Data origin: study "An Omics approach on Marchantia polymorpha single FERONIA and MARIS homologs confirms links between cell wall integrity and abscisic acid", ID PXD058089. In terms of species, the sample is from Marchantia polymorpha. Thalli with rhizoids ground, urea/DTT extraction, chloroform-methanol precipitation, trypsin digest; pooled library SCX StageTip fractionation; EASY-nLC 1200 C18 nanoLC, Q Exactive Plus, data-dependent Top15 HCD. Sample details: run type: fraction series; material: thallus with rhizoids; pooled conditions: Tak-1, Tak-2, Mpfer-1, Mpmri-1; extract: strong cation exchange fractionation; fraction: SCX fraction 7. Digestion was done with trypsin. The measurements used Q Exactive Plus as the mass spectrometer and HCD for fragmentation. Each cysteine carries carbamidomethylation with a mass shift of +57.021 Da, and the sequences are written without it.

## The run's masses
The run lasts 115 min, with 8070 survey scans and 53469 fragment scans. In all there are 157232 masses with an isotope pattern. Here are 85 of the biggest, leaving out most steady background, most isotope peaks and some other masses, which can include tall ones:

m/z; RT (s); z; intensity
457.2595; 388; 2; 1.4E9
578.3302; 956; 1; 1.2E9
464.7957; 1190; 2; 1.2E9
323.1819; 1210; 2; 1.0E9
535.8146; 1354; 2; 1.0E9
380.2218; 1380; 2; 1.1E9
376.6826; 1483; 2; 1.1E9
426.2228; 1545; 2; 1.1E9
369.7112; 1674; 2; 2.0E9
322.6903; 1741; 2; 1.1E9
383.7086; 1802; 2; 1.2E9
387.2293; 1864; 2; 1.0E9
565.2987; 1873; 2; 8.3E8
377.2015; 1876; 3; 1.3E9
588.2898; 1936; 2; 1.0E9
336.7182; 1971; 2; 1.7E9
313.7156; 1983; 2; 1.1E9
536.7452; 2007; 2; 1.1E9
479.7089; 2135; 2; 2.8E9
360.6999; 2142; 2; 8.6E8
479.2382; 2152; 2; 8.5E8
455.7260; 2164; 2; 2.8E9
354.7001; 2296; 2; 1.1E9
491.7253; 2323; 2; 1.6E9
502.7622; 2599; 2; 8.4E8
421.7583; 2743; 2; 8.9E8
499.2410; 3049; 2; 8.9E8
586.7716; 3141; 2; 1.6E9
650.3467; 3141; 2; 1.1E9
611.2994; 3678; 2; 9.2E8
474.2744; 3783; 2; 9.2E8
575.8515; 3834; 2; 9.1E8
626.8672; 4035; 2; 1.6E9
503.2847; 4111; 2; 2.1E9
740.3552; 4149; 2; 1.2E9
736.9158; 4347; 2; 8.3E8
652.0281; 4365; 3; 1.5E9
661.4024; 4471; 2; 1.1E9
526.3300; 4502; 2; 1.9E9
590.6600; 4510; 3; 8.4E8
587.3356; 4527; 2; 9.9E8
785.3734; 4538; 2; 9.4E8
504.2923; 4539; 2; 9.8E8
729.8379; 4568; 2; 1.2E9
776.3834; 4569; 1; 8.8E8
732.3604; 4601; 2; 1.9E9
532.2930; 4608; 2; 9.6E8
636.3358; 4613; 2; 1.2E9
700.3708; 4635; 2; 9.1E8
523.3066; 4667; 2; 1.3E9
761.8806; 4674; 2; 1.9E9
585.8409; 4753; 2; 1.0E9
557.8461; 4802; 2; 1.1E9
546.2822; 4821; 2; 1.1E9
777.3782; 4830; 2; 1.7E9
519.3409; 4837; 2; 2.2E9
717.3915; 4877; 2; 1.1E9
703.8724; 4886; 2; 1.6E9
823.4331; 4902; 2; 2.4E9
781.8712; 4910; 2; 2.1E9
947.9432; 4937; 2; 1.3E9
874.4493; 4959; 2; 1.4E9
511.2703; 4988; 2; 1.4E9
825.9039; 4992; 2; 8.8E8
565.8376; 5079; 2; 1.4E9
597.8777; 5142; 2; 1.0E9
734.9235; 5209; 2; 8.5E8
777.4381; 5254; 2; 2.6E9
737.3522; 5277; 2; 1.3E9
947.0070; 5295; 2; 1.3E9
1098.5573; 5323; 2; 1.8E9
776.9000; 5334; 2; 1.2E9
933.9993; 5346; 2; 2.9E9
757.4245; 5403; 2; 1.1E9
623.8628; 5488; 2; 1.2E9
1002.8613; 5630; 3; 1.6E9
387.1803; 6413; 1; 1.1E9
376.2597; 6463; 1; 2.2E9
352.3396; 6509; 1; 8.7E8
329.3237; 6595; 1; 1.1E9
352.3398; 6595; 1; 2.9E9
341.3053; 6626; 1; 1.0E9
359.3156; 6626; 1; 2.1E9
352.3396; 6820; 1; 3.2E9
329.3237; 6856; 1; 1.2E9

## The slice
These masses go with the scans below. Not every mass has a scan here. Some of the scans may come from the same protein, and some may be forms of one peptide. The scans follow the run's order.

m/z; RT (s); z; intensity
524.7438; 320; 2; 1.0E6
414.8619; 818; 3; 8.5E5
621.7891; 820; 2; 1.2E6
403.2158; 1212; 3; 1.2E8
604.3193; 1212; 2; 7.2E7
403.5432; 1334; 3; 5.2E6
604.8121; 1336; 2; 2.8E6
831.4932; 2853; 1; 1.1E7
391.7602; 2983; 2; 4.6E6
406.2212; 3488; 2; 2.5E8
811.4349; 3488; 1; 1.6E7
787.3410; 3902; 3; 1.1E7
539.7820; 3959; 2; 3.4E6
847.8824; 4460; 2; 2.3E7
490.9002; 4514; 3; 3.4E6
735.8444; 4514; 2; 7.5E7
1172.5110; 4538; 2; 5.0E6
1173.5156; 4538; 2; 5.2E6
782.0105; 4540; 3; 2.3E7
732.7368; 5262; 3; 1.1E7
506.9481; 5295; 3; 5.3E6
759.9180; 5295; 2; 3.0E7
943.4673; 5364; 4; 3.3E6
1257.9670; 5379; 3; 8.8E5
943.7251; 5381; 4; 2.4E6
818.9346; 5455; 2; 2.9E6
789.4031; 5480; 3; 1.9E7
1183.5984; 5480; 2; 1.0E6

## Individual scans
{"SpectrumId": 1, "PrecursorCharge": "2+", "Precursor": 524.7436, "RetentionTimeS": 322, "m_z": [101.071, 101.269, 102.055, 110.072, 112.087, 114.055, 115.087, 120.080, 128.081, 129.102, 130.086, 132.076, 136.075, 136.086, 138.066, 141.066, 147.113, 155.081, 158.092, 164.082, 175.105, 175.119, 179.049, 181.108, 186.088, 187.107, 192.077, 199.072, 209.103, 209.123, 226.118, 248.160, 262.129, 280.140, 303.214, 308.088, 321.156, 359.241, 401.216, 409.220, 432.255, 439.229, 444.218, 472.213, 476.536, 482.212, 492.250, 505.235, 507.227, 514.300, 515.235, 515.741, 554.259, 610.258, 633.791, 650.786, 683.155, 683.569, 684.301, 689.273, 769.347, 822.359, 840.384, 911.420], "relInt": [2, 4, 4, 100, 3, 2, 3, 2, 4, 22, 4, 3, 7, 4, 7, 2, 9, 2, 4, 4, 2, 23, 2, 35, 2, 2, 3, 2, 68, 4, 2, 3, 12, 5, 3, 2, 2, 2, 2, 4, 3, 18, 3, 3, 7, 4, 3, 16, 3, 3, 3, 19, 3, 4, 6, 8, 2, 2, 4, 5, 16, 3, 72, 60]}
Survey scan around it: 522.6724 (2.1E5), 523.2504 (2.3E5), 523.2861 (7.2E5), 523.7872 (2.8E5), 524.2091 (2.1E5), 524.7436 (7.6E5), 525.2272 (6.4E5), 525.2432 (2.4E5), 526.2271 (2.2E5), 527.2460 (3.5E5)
Annotated peaks: 175.119 = y1; 439.229 = y3; 554.259 = y4; 769.347 = y6; 840.384 = y7; 911.420 = y8; 209.103 = b2; 280.140 = b3; 610.258 = b6; 158.092 = y1-NH3; 321.156 = y2-NH3; 262.129 = b3-H2O; 181.108 = a2; 515.741 = precursor-H2O(2+); 101.071 = immonium Q; 110.072 = immonium H; 112.087 = immonium R-NH3; 136.075 = immonium Y
Rank 1: HAASQDTYR, 99%
Source protein: Uncharacterized protein (AXG93_2587s1170, A0A176WSZ5)

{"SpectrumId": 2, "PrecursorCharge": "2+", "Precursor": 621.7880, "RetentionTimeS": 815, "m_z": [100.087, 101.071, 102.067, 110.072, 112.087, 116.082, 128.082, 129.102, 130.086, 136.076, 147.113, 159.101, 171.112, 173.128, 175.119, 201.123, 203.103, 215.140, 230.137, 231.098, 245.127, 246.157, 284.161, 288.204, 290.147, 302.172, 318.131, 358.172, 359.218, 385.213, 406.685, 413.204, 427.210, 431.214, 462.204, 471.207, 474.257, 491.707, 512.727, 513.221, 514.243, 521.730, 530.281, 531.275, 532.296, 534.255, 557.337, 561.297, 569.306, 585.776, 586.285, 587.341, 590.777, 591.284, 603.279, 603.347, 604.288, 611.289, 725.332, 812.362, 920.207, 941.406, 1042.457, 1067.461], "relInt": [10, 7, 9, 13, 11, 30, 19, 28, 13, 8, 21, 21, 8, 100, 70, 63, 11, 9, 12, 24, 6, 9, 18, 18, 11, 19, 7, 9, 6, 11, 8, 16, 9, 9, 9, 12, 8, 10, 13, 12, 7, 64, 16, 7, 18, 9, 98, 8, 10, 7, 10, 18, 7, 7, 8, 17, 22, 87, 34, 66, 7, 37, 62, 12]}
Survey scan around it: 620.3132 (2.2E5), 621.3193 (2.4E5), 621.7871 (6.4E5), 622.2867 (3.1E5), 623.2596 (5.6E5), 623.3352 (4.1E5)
Annotated peaks: 175.119 = y1; 290.147 = y2; 427.210 = y3; 514.243 = y4; 611.289 = y5; 725.332 = y6; 812.362 = y7; 406.685 = y7(2+); 941.406 = y8; 471.207 = y8(2+); 1042.457 = y9; 521.730 = y9(2+); 201.123 = b2; 302.172 = b3; 431.214 = b4; 462.204 = y8-H2O(2+); 512.727 = y9-H2O(2+); 513.221 = y9-NH3(2+); 284.161 = b3-H2O; 413.204 = b4-H2O; 173.128 = a2; 203.103 = TE-CO internal; 215.140 = LT internal; 231.098 = TE internal; 318.131 = TES internal; 110.072 = immonium H; 112.087 = immonium R-NH3
Rank 1: SLTESNPSHDR, 99%
Source protein: Uncharacterized protein (AXG93_2587s1170, A0A176WSZ5)

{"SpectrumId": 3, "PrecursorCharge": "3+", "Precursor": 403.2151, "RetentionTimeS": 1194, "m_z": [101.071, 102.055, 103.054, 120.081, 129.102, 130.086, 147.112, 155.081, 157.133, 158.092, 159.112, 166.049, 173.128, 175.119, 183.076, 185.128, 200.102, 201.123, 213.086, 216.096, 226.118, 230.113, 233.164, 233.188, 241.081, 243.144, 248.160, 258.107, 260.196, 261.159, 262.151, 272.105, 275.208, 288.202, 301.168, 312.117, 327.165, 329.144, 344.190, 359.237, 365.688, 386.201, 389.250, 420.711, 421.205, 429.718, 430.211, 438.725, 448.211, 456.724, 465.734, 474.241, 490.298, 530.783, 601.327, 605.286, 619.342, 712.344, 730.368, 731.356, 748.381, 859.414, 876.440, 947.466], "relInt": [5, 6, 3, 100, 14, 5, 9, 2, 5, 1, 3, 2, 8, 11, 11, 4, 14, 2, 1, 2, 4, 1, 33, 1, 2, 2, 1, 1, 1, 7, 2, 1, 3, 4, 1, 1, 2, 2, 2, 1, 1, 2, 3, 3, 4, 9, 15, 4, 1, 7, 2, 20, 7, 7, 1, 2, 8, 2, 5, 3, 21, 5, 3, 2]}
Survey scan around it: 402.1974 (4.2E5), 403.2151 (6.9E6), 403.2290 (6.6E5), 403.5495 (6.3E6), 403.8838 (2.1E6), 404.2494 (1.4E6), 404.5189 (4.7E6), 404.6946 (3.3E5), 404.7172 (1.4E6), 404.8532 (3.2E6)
Annotated peaks: 147.112 = y1; 275.208 = y2; 389.250 = y3; 490.298 = y4; 619.342 = y5; 748.381 = y6; 876.440 = y7; 438.725 = y7(2+); 474.241 = y8(2+); 530.783 = y9(2+); 261.159 = b2; 129.102 = y1-H2O; 130.086 = y1-NH3; 601.327 = y5-H2O; 301.168 = y5-H2O(2+); 730.368 = y6-H2O; 731.356 = y6-NH3; 365.688 = y6-H2O(2+); 859.414 = y7-NH3; 429.718 = y7-H2O(2+); 430.211 = y7-NH3(2+); 465.734 = y8-NH3(2+); 233.164 = a2; 157.133 = LA-CO internal; 185.128 = LA internal; 200.102 = AQ internal; 216.096 = TN internal; 230.113 = QE-CO internal; 243.144 = NK internal; 258.107 = QE internal; 329.144 = AQE internal; 344.190 = TNK internal; 101.071 = immonium Q; 102.055 = immonium E; 120.081 = immonium F
Rank 1: FLAQEETNKK, 99%
Source protein: Uncharacterized protein (AXG93_2587s1170, A0A176WSZ5)

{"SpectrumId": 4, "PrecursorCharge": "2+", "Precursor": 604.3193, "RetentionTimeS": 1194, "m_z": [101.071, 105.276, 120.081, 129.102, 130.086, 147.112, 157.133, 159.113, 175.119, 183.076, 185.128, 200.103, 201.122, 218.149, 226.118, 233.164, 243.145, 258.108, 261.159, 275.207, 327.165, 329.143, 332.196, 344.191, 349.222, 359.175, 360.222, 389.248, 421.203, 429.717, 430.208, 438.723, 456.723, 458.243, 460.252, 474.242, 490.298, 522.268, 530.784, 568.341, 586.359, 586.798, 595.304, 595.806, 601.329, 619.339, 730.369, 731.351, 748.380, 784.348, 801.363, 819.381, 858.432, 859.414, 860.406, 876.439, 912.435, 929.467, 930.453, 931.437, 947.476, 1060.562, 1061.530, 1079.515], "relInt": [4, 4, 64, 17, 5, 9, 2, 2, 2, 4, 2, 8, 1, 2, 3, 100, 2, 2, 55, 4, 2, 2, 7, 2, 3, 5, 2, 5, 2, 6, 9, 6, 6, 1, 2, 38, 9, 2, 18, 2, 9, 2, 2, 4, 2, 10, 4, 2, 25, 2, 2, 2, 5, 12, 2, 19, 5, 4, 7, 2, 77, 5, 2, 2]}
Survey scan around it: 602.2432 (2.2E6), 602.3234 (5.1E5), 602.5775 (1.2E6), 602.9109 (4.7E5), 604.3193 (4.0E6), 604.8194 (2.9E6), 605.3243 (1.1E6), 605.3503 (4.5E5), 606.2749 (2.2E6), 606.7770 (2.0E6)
Same neutral mass as scan 3, at another charge and at about the same time. Recurring here: scan 3's y3, y4, y5, y6, y7, y7(2+), y8(2+) and y9(2+).
Annotated peaks: 147.112 = y1; 275.207 = y2; 389.248 = y3; 490.298 = y4; 619.339 = y5; 748.380 = y6; 876.439 = y7; 438.723 = y7(2+); 947.476 = y8; 474.242 = y8(2+); 1060.562 = y9; 530.784 = y9(2+); 261.159 = b2; 332.196 = b3; 460.252 = b4; 819.381 = b7; 1061.530 = b9; 129.102 = y1-H2O; 130.086 = y1-NH3; 601.329 = y5-H2O; 730.369 = y6-H2O; 731.351 = y6-NH3; 858.432 = y7-H2O; 859.414 = y7-NH3; 429.717 = y7-H2O(2+); 430.208 = y7-NH3(2+); 929.467 = y8-H2O; 930.453 = y8-NH3; 233.164 = a2; 595.806 = precursor-NH3(2+); 157.133 = LA-CO internal; 185.128 = LA internal; 200.103 = AQ internal; 243.145 = NK internal; 258.108 = QE internal; 329.143 = AQE internal; 344.191 = TNK internal; 101.071 = immonium Q; 120.081 = immonium F
Rank 1: FLAQEETNKK, 99%
Source protein: Uncharacterized protein (AXG93_2587s1170, A0A176WSZ5)

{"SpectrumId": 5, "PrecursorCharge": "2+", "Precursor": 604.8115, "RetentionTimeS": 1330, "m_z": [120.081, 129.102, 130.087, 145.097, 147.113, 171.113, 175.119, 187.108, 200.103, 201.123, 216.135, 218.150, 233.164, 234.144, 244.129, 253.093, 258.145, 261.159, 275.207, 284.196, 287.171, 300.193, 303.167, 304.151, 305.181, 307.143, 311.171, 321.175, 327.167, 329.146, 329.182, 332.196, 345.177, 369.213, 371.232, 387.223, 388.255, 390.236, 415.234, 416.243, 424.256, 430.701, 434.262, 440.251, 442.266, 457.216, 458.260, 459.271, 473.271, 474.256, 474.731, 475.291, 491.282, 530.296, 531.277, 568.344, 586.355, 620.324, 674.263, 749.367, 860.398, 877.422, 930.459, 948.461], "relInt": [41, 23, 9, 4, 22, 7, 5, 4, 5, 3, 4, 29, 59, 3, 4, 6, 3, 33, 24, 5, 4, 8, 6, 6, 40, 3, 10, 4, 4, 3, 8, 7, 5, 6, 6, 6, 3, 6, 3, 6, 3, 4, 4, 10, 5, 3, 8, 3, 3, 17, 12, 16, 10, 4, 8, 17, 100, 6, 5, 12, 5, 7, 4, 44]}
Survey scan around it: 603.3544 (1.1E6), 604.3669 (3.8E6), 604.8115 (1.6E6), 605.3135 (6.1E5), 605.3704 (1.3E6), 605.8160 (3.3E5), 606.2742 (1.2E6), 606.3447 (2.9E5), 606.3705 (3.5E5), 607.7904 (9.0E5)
Relative to scan 4, the neutral mass is about 0.98 Da heavier. Shared peaks include that scan's b2, b3, y1 and y2. Moved by the same mass: that scan's y3 to 390.236, y4 to 491.282, y5 to 620.324, y6 to 749.367, y7 to 877.422.
Annotated peaks: 147.113 = y1; 275.207 = y2; 390.236 = y3; 491.282 = y4; 620.324 = y5; 749.367 = y6; 877.422 = y7; 948.461 = y8; 474.731 = y8(2+); 531.277 = y9(2+); 261.159 = b2; 332.196 = b3; 129.102 = y1-H2O; 130.087 = y1-NH3; 473.271 = y4-H2O; 474.256 = y4-NH3; 860.398 = y7-NH3; 430.701 = y7-NH3(2+); 930.459 = y8-H2O; 233.164 = a2; 200.103 = AQ internal; 216.135 = N(deam)K-CO internal; 244.129 = N(deam)K internal; 327.167 = TN(deam)K-H2O internal; 329.146 = AQE internal; 345.177 = TN(deam)K internal; 120.081 = immonium F
Rank 1: FLAQEETN(deam)KK, 99%
Source protein: Uncharacterized protein (AXG93_2587s1170, A0A176WSZ5)

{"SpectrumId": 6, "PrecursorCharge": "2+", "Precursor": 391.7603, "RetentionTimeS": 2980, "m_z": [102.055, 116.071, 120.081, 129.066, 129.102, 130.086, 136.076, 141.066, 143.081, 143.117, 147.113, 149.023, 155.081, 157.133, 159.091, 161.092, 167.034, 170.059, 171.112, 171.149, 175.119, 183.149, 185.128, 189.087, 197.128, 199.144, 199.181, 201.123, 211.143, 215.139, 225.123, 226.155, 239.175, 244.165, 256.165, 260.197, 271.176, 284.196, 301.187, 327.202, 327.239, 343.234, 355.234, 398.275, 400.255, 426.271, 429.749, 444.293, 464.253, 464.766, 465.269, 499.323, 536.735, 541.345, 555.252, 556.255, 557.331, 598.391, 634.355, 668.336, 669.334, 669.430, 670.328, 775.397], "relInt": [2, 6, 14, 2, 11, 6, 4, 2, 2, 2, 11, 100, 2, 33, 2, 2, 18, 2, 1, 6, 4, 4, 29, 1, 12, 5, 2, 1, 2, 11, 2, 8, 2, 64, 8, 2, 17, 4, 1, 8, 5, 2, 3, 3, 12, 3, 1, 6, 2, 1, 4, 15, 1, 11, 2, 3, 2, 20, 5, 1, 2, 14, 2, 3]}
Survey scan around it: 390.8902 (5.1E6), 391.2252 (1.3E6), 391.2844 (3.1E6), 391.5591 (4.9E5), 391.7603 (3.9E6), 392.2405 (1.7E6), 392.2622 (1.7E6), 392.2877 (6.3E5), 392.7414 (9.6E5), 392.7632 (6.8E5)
Annotated peaks: 147.113 = y1; 244.165 = y2; 343.234 = y3; 400.255 = y4; 499.323 = y5; 598.391 = y6; 669.430 = y7; 185.128 = b2; 284.196 = b3; 129.102 = y1-H2O; 130.086 = y1-NH3; 226.155 = y2-H2O; 157.133 = a2; 256.165 = VVG internal; 327.202 = AVVG internal; 355.234 = VVGV internal
Rank 1: LAVVGVPK, 99%
Source protein: ATP-dependent 6-phosphofructokinase (PFK, A0A176VE92)

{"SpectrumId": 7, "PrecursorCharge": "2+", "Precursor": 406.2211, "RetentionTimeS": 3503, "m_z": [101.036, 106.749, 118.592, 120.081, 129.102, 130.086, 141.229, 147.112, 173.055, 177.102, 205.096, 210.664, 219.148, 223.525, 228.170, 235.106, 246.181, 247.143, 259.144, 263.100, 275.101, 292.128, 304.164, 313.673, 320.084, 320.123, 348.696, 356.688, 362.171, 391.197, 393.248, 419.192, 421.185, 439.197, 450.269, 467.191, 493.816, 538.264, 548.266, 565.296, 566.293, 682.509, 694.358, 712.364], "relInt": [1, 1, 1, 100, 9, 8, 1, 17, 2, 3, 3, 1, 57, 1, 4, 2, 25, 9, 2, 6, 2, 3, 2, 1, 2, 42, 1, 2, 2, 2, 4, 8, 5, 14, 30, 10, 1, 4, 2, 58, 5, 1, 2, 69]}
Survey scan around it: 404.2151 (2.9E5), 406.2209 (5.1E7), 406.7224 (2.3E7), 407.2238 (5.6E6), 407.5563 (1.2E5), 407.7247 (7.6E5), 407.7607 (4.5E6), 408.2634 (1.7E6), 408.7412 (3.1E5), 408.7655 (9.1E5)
Annotated peaks: 147.112 = y1; 246.181 = y2; 393.248 = y3; 450.269 = y4; 565.296 = y5; 712.364 = y6; 356.688 = y6(2+); 247.143 = b2; 362.171 = b3; 419.192 = b4; 129.102 = y1-H2O; 130.086 = y1-NH3; 228.170 = y2-H2O; 548.266 = y5-NH3; 694.358 = y6-H2O; 219.148 = a2; 391.197 = a4; 173.055 = DG internal; 177.102 = GF-CO internal; 205.096 = GF internal; 235.106 = FD-CO internal; 263.100 = FD internal; 304.164 = GFV internal; 320.123 = FDG internal; 467.191 = FDGF internal; 120.081 = immonium F
Rank 1: VFDGFVK, 99%
Source protein: Uncharacterized protein (AXG93_2587s1170, A0A176WSZ5)

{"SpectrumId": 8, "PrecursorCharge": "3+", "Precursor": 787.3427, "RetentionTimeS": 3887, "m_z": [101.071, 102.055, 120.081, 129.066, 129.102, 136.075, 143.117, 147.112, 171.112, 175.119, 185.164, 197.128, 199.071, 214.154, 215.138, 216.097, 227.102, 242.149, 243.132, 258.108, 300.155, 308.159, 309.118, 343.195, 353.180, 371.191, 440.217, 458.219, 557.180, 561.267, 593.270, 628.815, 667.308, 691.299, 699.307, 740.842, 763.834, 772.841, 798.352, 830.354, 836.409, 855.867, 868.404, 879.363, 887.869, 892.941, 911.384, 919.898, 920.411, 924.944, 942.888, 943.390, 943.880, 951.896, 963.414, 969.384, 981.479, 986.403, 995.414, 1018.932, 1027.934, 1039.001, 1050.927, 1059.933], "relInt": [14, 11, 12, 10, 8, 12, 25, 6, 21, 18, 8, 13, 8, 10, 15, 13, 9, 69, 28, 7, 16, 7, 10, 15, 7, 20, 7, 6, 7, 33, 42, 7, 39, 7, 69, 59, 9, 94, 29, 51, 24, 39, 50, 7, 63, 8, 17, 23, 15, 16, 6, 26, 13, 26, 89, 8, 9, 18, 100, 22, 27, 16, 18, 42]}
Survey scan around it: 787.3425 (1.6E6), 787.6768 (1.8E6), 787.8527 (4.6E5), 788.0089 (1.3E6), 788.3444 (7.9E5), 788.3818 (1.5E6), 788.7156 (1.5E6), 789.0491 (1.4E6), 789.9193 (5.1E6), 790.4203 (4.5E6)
Annotated peaks: 175.119 = y1; 593.270 = y9(2+); 699.307 = y11(2+); 772.841 = y12(2+); 830.354 = y13(2+); 887.869 = y14(2+); 951.896 = y15(2+); 995.414 = y16(2+); 1059.933 = y17(2+); 129.066 = b2; 242.149 = b3; 371.191 = b4; 458.219 = b5; 561.267 = y9-CH4SO(2+); 667.308 = y11-CH4SO(2+); 740.842 = y12-CH4SO(2+); 763.834 = y12-H2O(2+); 798.352 = y13-CH4SO(2+); 855.867 = y14-CH4SO(2+); 919.898 = y15-CH4SO(2+); 942.888 = y15-H2O(2+); 943.390 = y15-NH3(2+); 963.414 = y16-CH4SO(2+); 986.403 = y16-H2O(2+); 1027.934 = y17-CH4SO(2+); 1050.927 = y17-H2O(2+); 353.180 = b4-H2O; 440.217 = b5-H2O; 101.071 = a2; 214.154 = a3; 343.195 = a4; 143.117 = GL-CO internal; 171.112 = GL internal; 215.138 = LE-CO internal; 216.097 = SQ internal; 243.132 = LE internal; 300.155 = GLE internal; 102.055 = immonium E; 120.081 = immonium F
Rank 1: AGLESQDDFPDM(ox)STEEFNRR, 99%
Source protein: ATP-dependent 6-phosphofructokinase (PFK, A0A176VE92)

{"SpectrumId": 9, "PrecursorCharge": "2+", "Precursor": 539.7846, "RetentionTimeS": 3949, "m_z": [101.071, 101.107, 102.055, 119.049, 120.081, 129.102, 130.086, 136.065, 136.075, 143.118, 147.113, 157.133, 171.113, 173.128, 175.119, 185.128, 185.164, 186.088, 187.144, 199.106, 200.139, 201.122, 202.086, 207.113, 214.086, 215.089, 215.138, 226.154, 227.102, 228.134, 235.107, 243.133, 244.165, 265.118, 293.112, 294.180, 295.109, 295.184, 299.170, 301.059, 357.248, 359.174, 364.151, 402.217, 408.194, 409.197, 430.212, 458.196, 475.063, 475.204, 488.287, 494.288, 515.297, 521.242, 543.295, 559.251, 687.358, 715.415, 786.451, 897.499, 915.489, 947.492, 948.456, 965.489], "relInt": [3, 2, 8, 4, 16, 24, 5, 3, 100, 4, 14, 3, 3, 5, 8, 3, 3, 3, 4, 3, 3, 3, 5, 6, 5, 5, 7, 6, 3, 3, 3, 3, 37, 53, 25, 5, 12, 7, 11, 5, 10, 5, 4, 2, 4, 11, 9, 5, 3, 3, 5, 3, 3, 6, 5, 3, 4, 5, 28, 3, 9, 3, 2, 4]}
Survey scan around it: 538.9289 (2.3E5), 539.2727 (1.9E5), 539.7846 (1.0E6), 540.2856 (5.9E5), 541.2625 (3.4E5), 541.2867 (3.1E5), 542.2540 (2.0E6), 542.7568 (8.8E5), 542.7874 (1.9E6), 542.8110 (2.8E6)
Annotated peaks: 147.113 = y1; 244.165 = y2; 357.248 = y3; 488.287 = y4; 715.415 = y6; 786.451 = y7; 915.489 = y8; 293.112 = b2; 364.151 = b3; 129.102 = y1-H2O; 130.086 = y1-NH3; 226.154 = y2-H2O; 265.118 = a2; 186.088 = AN internal; 200.139 = NL-CO internal; 228.134 = NL internal; 299.170 = ANL internal; 359.174 = NLM internal; 430.212 = ANLM internal; 101.107 = immonium K; 102.055 = immonium E; 136.075 = immonium Y
Rank 1: YEANLMLPK, 99%
Source protein: Dirigent protein (Mp_6g11940, A0AAF6BR28)

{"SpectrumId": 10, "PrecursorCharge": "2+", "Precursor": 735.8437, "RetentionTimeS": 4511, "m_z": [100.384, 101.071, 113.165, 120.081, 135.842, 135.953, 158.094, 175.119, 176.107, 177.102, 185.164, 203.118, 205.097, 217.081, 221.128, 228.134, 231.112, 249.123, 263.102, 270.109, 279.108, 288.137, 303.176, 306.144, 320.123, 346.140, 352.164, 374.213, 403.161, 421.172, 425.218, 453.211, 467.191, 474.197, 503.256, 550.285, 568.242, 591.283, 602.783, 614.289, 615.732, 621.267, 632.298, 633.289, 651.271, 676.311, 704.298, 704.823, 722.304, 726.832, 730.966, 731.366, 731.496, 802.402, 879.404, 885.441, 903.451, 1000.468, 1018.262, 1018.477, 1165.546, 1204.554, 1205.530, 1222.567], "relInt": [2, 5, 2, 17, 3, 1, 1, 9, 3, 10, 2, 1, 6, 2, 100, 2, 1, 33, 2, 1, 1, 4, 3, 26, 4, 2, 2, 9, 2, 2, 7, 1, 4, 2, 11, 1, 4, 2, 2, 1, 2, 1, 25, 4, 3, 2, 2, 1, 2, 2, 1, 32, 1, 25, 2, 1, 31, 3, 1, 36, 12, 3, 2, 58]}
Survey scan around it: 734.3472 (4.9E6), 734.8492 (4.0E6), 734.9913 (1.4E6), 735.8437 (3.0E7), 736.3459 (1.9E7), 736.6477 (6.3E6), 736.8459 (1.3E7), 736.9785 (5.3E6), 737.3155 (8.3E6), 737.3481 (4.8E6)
Annotated peaks: 175.119 = y1; 303.176 = y2; 374.213 = y3; 503.256 = y4; 632.298 = y5; 731.366 = y6; 802.402 = y7; 903.451 = y8; 1018.477 = y9; 1165.546 = y10; 1222.567 = y11; 249.123 = b2; 306.144 = b3; 453.211 = b4; 568.242 = b5; 158.094 = y1-NH3; 614.289 = y5-H2O; 885.441 = y8-H2O; 1000.468 = y9-H2O; 1204.554 = y11-H2O; 1205.530 = y11-NH3; 602.783 = y11-H2O(2+); 676.311 = y12-H2O(2+); 231.112 = b2-H2O; 288.137 = b3-H2O; 651.271 = b6-H2O; 221.128 = a2; 425.218 = a4; 726.832 = precursor-H2O(2+); 177.102 = FG-CO internal; 205.097 = FG internal; 217.081 = DT internal; 263.102 = FD internal; 320.123 = GFD internal; 352.164 = FGF internal; 421.172 = GFDT internal; 467.191 = FGFD internal; 101.071 = immonium Q; 120.081 = immonium F
Rank 1: TFGFDTAVEEAQR, 99%
Source protein: ATP-dependent 6-phosphofructokinase (PFK, A0A176VE92)

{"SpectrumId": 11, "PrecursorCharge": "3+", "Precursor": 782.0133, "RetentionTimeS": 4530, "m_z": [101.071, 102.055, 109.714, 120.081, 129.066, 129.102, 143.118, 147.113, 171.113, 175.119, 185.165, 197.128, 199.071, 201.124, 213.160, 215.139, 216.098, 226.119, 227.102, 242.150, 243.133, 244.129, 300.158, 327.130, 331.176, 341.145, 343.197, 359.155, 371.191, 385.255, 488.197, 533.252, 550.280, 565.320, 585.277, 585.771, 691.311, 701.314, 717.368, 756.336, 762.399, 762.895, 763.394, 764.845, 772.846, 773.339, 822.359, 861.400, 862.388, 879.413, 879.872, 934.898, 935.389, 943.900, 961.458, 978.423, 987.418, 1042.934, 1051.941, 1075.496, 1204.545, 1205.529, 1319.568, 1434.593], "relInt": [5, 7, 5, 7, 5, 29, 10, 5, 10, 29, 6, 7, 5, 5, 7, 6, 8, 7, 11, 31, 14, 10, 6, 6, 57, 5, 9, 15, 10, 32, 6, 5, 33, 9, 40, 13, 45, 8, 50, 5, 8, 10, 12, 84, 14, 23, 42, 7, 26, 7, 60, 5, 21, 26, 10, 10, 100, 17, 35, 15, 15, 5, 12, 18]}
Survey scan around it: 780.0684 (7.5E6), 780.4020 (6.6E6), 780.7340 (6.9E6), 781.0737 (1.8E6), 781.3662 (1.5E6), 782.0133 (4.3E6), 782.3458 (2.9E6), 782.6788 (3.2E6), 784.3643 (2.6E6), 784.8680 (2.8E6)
Compared with scan 8, this peptide measures about 15.99 Da lighter. The peaks in common include scan 8's b2, b3, b4 and y1. Moved by the same mass, divided by the ion's charge: that scan's y9(2+) to 585.277, y11(2+) to 691.311, y12(2+) to 764.845, y13(2+) to 822.359, y14(2+) to 879.872.
Annotated peaks: 175.119 = y1; 585.277 = y9(2+); 691.311 = y11(2+); 764.845 = y12(2+); 822.359 = y13(2+); 879.872 = y14(2+); 943.900 = y15(2+); 987.418 = y16(2+); 1051.941 = y17(2+); 129.066 = b2; 242.150 = b3; 371.191 = b4; 701.314 = b7; 756.336 = y12-NH3(2+); 934.898 = y15-H2O(2+); 935.389 = y15-NH3(2+); 1042.934 = y17-H2O(2+); 101.071 = a2; 343.197 = a4; 143.118 = GL-CO internal; 171.113 = GL internal; 215.139 = LE-CO internal; 216.098 = SQ internal; 243.133 = LE internal; 102.055 = immonium E; 120.081 = immonium F
Rank 1: AGLESQDDFPDMSTEEFNRR, 99%
Source protein: ATP-dependent 6-phosphofructokinase (PFK, A0A176VE92)

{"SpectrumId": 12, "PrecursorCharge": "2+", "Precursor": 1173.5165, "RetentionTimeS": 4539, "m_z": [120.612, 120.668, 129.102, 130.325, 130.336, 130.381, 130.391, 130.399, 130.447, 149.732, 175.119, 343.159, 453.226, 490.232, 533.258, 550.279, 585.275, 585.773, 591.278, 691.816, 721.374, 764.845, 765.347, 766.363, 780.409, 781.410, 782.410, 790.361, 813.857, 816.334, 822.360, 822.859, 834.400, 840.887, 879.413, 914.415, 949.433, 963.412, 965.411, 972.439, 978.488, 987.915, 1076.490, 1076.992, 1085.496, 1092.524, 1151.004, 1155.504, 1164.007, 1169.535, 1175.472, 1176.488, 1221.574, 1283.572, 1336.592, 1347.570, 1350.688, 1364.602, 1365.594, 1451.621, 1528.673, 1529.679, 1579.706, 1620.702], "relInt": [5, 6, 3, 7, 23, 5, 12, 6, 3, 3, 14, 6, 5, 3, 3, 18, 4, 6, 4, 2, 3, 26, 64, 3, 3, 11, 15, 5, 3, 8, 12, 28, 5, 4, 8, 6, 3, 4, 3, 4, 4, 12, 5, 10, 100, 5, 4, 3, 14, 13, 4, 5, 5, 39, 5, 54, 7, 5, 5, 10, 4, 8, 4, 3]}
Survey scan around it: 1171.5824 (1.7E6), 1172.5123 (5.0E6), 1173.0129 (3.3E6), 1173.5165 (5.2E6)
Annotated peaks: 175.119 = y1; 721.374 = y5; 1169.535 = y9; 1528.673 = y12; 764.845 = y12(2+); 822.360 = y13(2+); 816.334 = b8; 963.412 = b9; 1175.472 = b11; 1364.602 = y11-NH3; 1164.007 = precursor-NH3(2+); 765.347 = y12(2+) isotope; 822.859 = y13(2+) isotope; 1365.594 = y11-NH3 isotope; 1529.679 = y12 isotope
Rank 1: AGLESQDDFPDMSTEEFNRR isolated at M+2, 90%
Source protein: ATP-dependent 6-phosphofructokinase (PFK, A0A176VE92)

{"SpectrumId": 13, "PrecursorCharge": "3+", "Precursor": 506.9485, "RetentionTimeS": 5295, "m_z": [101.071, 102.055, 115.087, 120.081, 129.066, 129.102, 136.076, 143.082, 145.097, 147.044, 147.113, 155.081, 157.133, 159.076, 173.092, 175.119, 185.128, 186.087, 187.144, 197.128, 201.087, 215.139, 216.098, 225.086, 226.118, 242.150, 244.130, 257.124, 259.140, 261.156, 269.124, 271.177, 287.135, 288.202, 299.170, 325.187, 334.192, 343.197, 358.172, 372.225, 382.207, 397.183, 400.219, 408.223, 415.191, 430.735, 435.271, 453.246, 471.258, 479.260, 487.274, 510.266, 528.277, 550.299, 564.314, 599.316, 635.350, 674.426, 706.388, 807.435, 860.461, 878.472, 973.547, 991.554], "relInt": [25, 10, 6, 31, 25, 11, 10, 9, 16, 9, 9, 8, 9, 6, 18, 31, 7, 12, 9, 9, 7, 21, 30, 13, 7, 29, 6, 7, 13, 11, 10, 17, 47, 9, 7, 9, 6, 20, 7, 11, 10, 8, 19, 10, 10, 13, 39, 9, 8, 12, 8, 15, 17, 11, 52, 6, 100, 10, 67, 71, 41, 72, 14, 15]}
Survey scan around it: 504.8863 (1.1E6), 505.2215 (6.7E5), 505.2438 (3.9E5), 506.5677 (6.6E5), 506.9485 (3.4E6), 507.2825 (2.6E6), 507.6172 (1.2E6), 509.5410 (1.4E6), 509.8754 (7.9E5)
Annotated peaks: 175.119 = y1; 288.202 = y2; 435.271 = y3; 564.314 = y4; 635.350 = y5; 706.388 = y6; 807.435 = y7; 878.472 = y8; 991.554 = y9; 129.066 = b2; 242.150 = b3; 343.197 = b4; 400.219 = b5; 528.277 = b7; 271.177 = y2-NH3; 860.461 = y8-H2O; 430.735 = y8-H2O(2+); 973.547 = y9-H2O; 487.274 = y9-H2O(2+); 325.187 = b4-H2O; 382.207 = b5-H2O; 510.266 = b7-H2O; 101.071 = a2; 372.225 = a5; 115.087 = AA-CO internal; 143.082 = AA internal; 145.097 = AT-CO internal; 155.081 = AT-H2O internal; 157.133 = AI-CO internal; 159.076 = TG internal; 173.092 = AT internal; 185.128 = AI internal; 186.087 = GGA internal; 187.144 = IT-CO internal; 197.128 = IT-H2O internal; 201.087 = AE internal; 215.139 = IT internal; 216.098 = TGG internal; 226.118 = ATA-H2O internal; 244.130 = ATA internal; 287.135 = TGGA internal; 299.170 = GGAI internal; 102.055 = immonium E; 120.081 = immonium F
Rank 1: GAITGGAIATAAEFLR, 99%
Source protein: Uncharacterized protein (AXG93_2587s1170, A0A176WSZ5)

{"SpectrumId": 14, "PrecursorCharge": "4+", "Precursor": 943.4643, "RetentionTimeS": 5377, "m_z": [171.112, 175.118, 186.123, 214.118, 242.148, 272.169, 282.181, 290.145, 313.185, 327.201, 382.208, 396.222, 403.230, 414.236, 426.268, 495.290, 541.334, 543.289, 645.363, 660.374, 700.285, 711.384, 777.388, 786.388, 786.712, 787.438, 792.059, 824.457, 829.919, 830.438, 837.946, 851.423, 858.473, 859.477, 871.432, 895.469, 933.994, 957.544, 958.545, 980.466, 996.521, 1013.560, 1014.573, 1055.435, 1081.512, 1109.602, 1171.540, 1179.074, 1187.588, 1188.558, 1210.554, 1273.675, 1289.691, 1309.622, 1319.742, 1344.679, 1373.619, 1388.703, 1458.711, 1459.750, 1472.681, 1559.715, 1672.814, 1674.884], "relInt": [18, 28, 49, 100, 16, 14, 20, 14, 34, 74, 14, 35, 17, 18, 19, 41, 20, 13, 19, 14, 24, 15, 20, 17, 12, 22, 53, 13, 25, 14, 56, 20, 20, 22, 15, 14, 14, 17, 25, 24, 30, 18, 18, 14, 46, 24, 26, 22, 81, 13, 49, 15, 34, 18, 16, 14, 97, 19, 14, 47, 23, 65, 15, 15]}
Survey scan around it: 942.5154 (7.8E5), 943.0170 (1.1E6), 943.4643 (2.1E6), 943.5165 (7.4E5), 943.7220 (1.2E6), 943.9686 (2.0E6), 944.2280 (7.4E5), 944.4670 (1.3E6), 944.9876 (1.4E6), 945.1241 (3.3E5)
Annotated peaks: 175.118 = y1; 711.384 = y6; 996.521 = y9; 1109.602 = y10; 1319.742 = y12; 660.374 = y12(2+); 1674.884 = y16; 837.946 = y16(2+); 895.469 = y17(2+); 1187.588 = y23(2+); 792.059 = y23(3+); 171.112 = b2; 543.289 = b5; 871.432 = b9; 1171.540 = b12; 1179.074 = y23-NH3(2+); 382.208 = GNPI internal
Rank 1: AVICVAEGAGQDLLPTNNGTDPSGNPILGDIGTHLQR, 90%
Source protein: ATP-dependent 6-phosphofructokinase (PFK, A0A176VE92)

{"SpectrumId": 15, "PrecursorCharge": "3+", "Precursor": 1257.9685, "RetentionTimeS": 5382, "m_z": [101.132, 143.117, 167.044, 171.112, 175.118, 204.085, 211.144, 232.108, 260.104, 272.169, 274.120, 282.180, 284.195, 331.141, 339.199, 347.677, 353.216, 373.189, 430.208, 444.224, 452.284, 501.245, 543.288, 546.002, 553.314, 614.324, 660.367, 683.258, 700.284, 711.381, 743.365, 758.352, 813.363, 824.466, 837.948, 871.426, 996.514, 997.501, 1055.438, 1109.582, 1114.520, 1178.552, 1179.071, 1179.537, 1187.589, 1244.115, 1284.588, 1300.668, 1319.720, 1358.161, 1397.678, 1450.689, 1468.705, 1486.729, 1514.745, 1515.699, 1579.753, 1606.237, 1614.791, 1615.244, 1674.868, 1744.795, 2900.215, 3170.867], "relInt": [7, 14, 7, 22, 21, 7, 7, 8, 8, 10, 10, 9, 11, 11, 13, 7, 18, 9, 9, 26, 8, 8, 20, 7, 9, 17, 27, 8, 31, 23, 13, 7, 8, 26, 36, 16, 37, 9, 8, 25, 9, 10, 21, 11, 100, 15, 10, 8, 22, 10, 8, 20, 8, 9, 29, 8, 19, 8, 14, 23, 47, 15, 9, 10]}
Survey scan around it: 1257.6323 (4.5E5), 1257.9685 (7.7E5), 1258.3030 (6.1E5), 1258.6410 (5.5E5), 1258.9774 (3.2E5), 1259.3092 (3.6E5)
Annotated peaks: 175.118 = y1; 553.314 = y4; 711.381 = y6; 824.466 = y7; 996.514 = y9; 1109.582 = y10; 1319.720 = y12; 660.367 = y12(2+); 1674.868 = y16; 837.948 = y16(2+); 1187.589 = y23(2+); 1244.115 = y24(2+); 1300.668 = y25(2+); 1358.161 = y26(2+); 1450.689 = y28(2+); 1514.745 = y30(2+); 1614.791 = y32(2+); 171.112 = b2; 284.195 = b3; 444.224 = b4; 543.288 = b5; 614.324 = b6; 743.365 = b7; 871.426 = b9; 1284.588 = b13; 1397.678 = b14; 347.677 = y6-NH3(2+); 1178.552 = y23-H2O(2+); 1179.071 = y23-NH3(2+); 143.117 = a2; 211.144 = LP internal; 232.108 = CV-CO internal; 260.104 = CV internal; 274.120 = IC internal; 331.141 = CVA internal; 373.189 = VIC internal
Rank 1: AVICVAEGAGQDLLPTNNGTDPSGNPILGDIGTHLQR isolated at M+1, 90%
Source protein: ATP-dependent 6-phosphofructokinase (PFK, A0A176VE92)

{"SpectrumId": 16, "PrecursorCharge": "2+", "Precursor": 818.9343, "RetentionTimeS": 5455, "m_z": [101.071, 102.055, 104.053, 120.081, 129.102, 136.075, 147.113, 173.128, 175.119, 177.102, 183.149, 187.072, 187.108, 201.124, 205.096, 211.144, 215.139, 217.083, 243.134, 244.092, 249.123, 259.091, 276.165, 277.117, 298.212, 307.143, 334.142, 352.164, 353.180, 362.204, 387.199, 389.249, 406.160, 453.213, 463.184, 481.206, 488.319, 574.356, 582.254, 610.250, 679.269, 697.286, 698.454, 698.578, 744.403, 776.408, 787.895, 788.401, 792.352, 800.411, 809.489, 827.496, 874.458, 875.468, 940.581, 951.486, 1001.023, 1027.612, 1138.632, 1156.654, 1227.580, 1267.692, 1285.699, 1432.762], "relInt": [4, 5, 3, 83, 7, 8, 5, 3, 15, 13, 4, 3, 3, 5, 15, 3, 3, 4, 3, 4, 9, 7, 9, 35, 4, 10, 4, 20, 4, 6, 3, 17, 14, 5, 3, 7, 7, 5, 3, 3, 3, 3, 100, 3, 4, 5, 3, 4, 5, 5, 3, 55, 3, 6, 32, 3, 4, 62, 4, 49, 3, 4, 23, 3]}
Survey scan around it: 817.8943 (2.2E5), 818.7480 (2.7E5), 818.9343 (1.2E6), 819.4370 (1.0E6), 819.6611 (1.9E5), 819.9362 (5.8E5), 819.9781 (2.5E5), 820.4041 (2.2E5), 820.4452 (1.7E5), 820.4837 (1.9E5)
Annotated peaks: 175.119 = y1; 276.165 = y2; 389.249 = y3; 488.319 = y4; 698.454 = y6; 827.496 = y7; 940.581 = y8; 1027.612 = y9; 1156.654 = y10; 1285.699 = y11; 1432.762 = y12; 205.096 = b2; 352.164 = b3; 481.206 = b4; 610.250 = b5; 697.286 = b6; 809.489 = y7-H2O; 1267.692 = y11-H2O; 679.269 = b6-H2O; 792.352 = b7-H2O; 177.102 = a2; 453.213 = a4; 582.254 = a5; 173.128 = SL-CO internal; 183.149 = PI-CO internal; 201.124 = SL internal; 211.144 = PI internal; 215.139 = LT internal; 217.083 = ES internal; 243.134 = LE internal; 249.123 = FE-CO internal; 259.091 = EE internal; 277.117 = FE internal; 406.160 = FEE internal; 102.055 = immonium E; 120.081 = immonium F
Rank 1: GFFEESLEPIVLTR, 99%
Source protein: ATP-dependent 6-phosphofructokinase (PFK, A0A176VE92)

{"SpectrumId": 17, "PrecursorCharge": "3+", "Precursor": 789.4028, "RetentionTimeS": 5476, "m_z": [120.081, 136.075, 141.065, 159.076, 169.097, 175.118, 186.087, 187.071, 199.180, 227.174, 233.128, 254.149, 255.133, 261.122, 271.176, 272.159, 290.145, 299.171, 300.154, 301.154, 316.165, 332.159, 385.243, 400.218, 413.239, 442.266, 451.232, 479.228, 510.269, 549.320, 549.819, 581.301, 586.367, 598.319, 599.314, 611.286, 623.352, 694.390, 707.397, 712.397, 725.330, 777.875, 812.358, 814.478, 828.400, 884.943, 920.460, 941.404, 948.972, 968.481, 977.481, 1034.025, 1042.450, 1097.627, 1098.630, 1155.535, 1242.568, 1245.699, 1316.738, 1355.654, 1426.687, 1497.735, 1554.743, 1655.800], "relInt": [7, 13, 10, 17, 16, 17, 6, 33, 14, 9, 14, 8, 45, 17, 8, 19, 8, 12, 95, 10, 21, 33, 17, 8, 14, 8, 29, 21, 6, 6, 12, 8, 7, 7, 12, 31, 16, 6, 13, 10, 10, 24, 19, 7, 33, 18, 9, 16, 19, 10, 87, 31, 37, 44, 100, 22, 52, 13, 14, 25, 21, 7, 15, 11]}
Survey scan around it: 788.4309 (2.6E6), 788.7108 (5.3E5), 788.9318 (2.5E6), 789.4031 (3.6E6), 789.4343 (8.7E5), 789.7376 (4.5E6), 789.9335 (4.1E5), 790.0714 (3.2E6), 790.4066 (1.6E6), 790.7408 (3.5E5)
Relative to scan 2, the neutral mass is about 1123.63 Da heavier. Shared peaks include scan 2's y1, y2, y5, y6, y7, y8 and y9.
Annotated peaks: 175.118 = y1; 290.145 = y2; 611.286 = y5; 725.330 = y6; 812.358 = y7; 941.404 = y8; 1042.450 = y9; 1155.535 = y10; 1242.568 = y11; 1355.654 = y12; 1426.687 = y13; 1497.735 = y14; 1554.743 = y15; 777.875 = y15(2+); 1655.800 = y16; 828.400 = y16(2+); 884.943 = y17(2+); 920.460 = y18(2+); 948.972 = y19(2+); 977.481 = y20(2+); 1034.025 = y21(2+); 187.071 = b2; 300.154 = b3; 413.239 = b4; 598.319 = b7; 968.481 = y20-H2O(2+); 159.076 = a2; 272.159 = a3; 385.243 = a4; 186.087 = GGA internal; 199.180 = LL-CO internal; 227.174 = LL internal; 299.171 = LGGA internal
Rank 1: N(deam)ALLGGALTGAALSLTESNPSHDR, 90%
Source protein: Uncharacterized protein (AXG93_2587s1170, A0A176WSZ5)

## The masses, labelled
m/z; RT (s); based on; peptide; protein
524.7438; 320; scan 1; HAASQDTYR; Uncharacterized protein (A0A176WSZ5)
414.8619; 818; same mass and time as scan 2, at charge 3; SLTESNPSHDR; Uncharacterized protein (A0A176WSZ5)
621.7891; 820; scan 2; SLTESNPSHDR; Uncharacterized protein (A0A176WSZ5)
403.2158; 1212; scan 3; FLAQEETNKK; Uncharacterized protein (A0A176WSZ5)
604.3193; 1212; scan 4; FLAQEETNKK; Uncharacterized protein (A0A176WSZ5)
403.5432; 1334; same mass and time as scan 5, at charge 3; FLAQEETN(deam)KK; Uncharacterized protein (A0A176WSZ5)
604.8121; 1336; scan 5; FLAQEETN(deam)KK; Uncharacterized protein (A0A176WSZ5)
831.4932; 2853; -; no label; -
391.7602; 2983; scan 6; LAVVGVPK; PFK
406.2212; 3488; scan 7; VFDGFVK; Uncharacterized protein (A0A176WSZ5)
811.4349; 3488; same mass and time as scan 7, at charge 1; VFDGFVK; Uncharacterized protein (A0A176WSZ5)
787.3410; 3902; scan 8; AGLESQDDFPDM(ox)STEEFNRR; PFK
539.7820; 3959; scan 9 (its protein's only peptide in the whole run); YEANLMLPK; Dirigent protein (A0AAF6BR28) (rests on one peptide)
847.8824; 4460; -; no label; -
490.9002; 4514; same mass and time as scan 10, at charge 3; TFGFDTAVEEAQR; PFK
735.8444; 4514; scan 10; TFGFDTAVEEAQR; PFK
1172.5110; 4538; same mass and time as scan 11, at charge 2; AGLESQDDFPDMSTEEFNRR; PFK
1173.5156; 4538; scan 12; AGLESQDDFPDMSTEEFNRR isolated at M+2; PFK
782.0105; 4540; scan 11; AGLESQDDFPDMSTEEFNRR; PFK
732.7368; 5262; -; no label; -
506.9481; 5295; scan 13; GAITGGAIATAAEFLR; Uncharacterized protein (A0A176WSZ5)
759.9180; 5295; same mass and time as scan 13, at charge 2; GAITGGAIATAAEFLR; Uncharacterized protein (A0A176WSZ5)
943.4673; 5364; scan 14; AVICVAEGAGQDLLPTNNGTDPSGNPILGDIGTHLQR; PFK
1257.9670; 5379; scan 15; AVICVAEGAGQDLLPTNNGTDPSGNPILGDIGTHLQR isolated at M+1; PFK
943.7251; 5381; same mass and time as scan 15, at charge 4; AVICVAEGAGQDLLPTNNGTDPSGNPILGDIGTHLQR isolated at M+1; PFK
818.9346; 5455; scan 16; GFFEESLEPIVLTR; PFK
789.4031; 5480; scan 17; N(deam)ALLGGALTGAALSLTESNPSHDR; Uncharacterized protein (A0A176WSZ5)
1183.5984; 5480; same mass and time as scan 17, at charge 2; N(deam)ALLGGALTGAALSLTESNPSHDR; Uncharacterized protein (A0A176WSZ5)

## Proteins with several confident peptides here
- Scans 1, 2, 3, 4, 5, 7, 13 and 17: 6 peptides of Uncharacterized protein (AXG93_2587s1170, A0A176WSZ5). These scans cover residues 29-35, 43-61, 102-125 and 129-144 of its 147 residues.
- Scans 6, 8, 10, 11, 12, 14, 15 and 16: 5 peptides of ATP-dependent 6-phosphofructokinase (PFK, A0A176VE92). These scans cover residues 77-96, 235-248, 312-319, 331-343 and 415-451 of its 554 residues.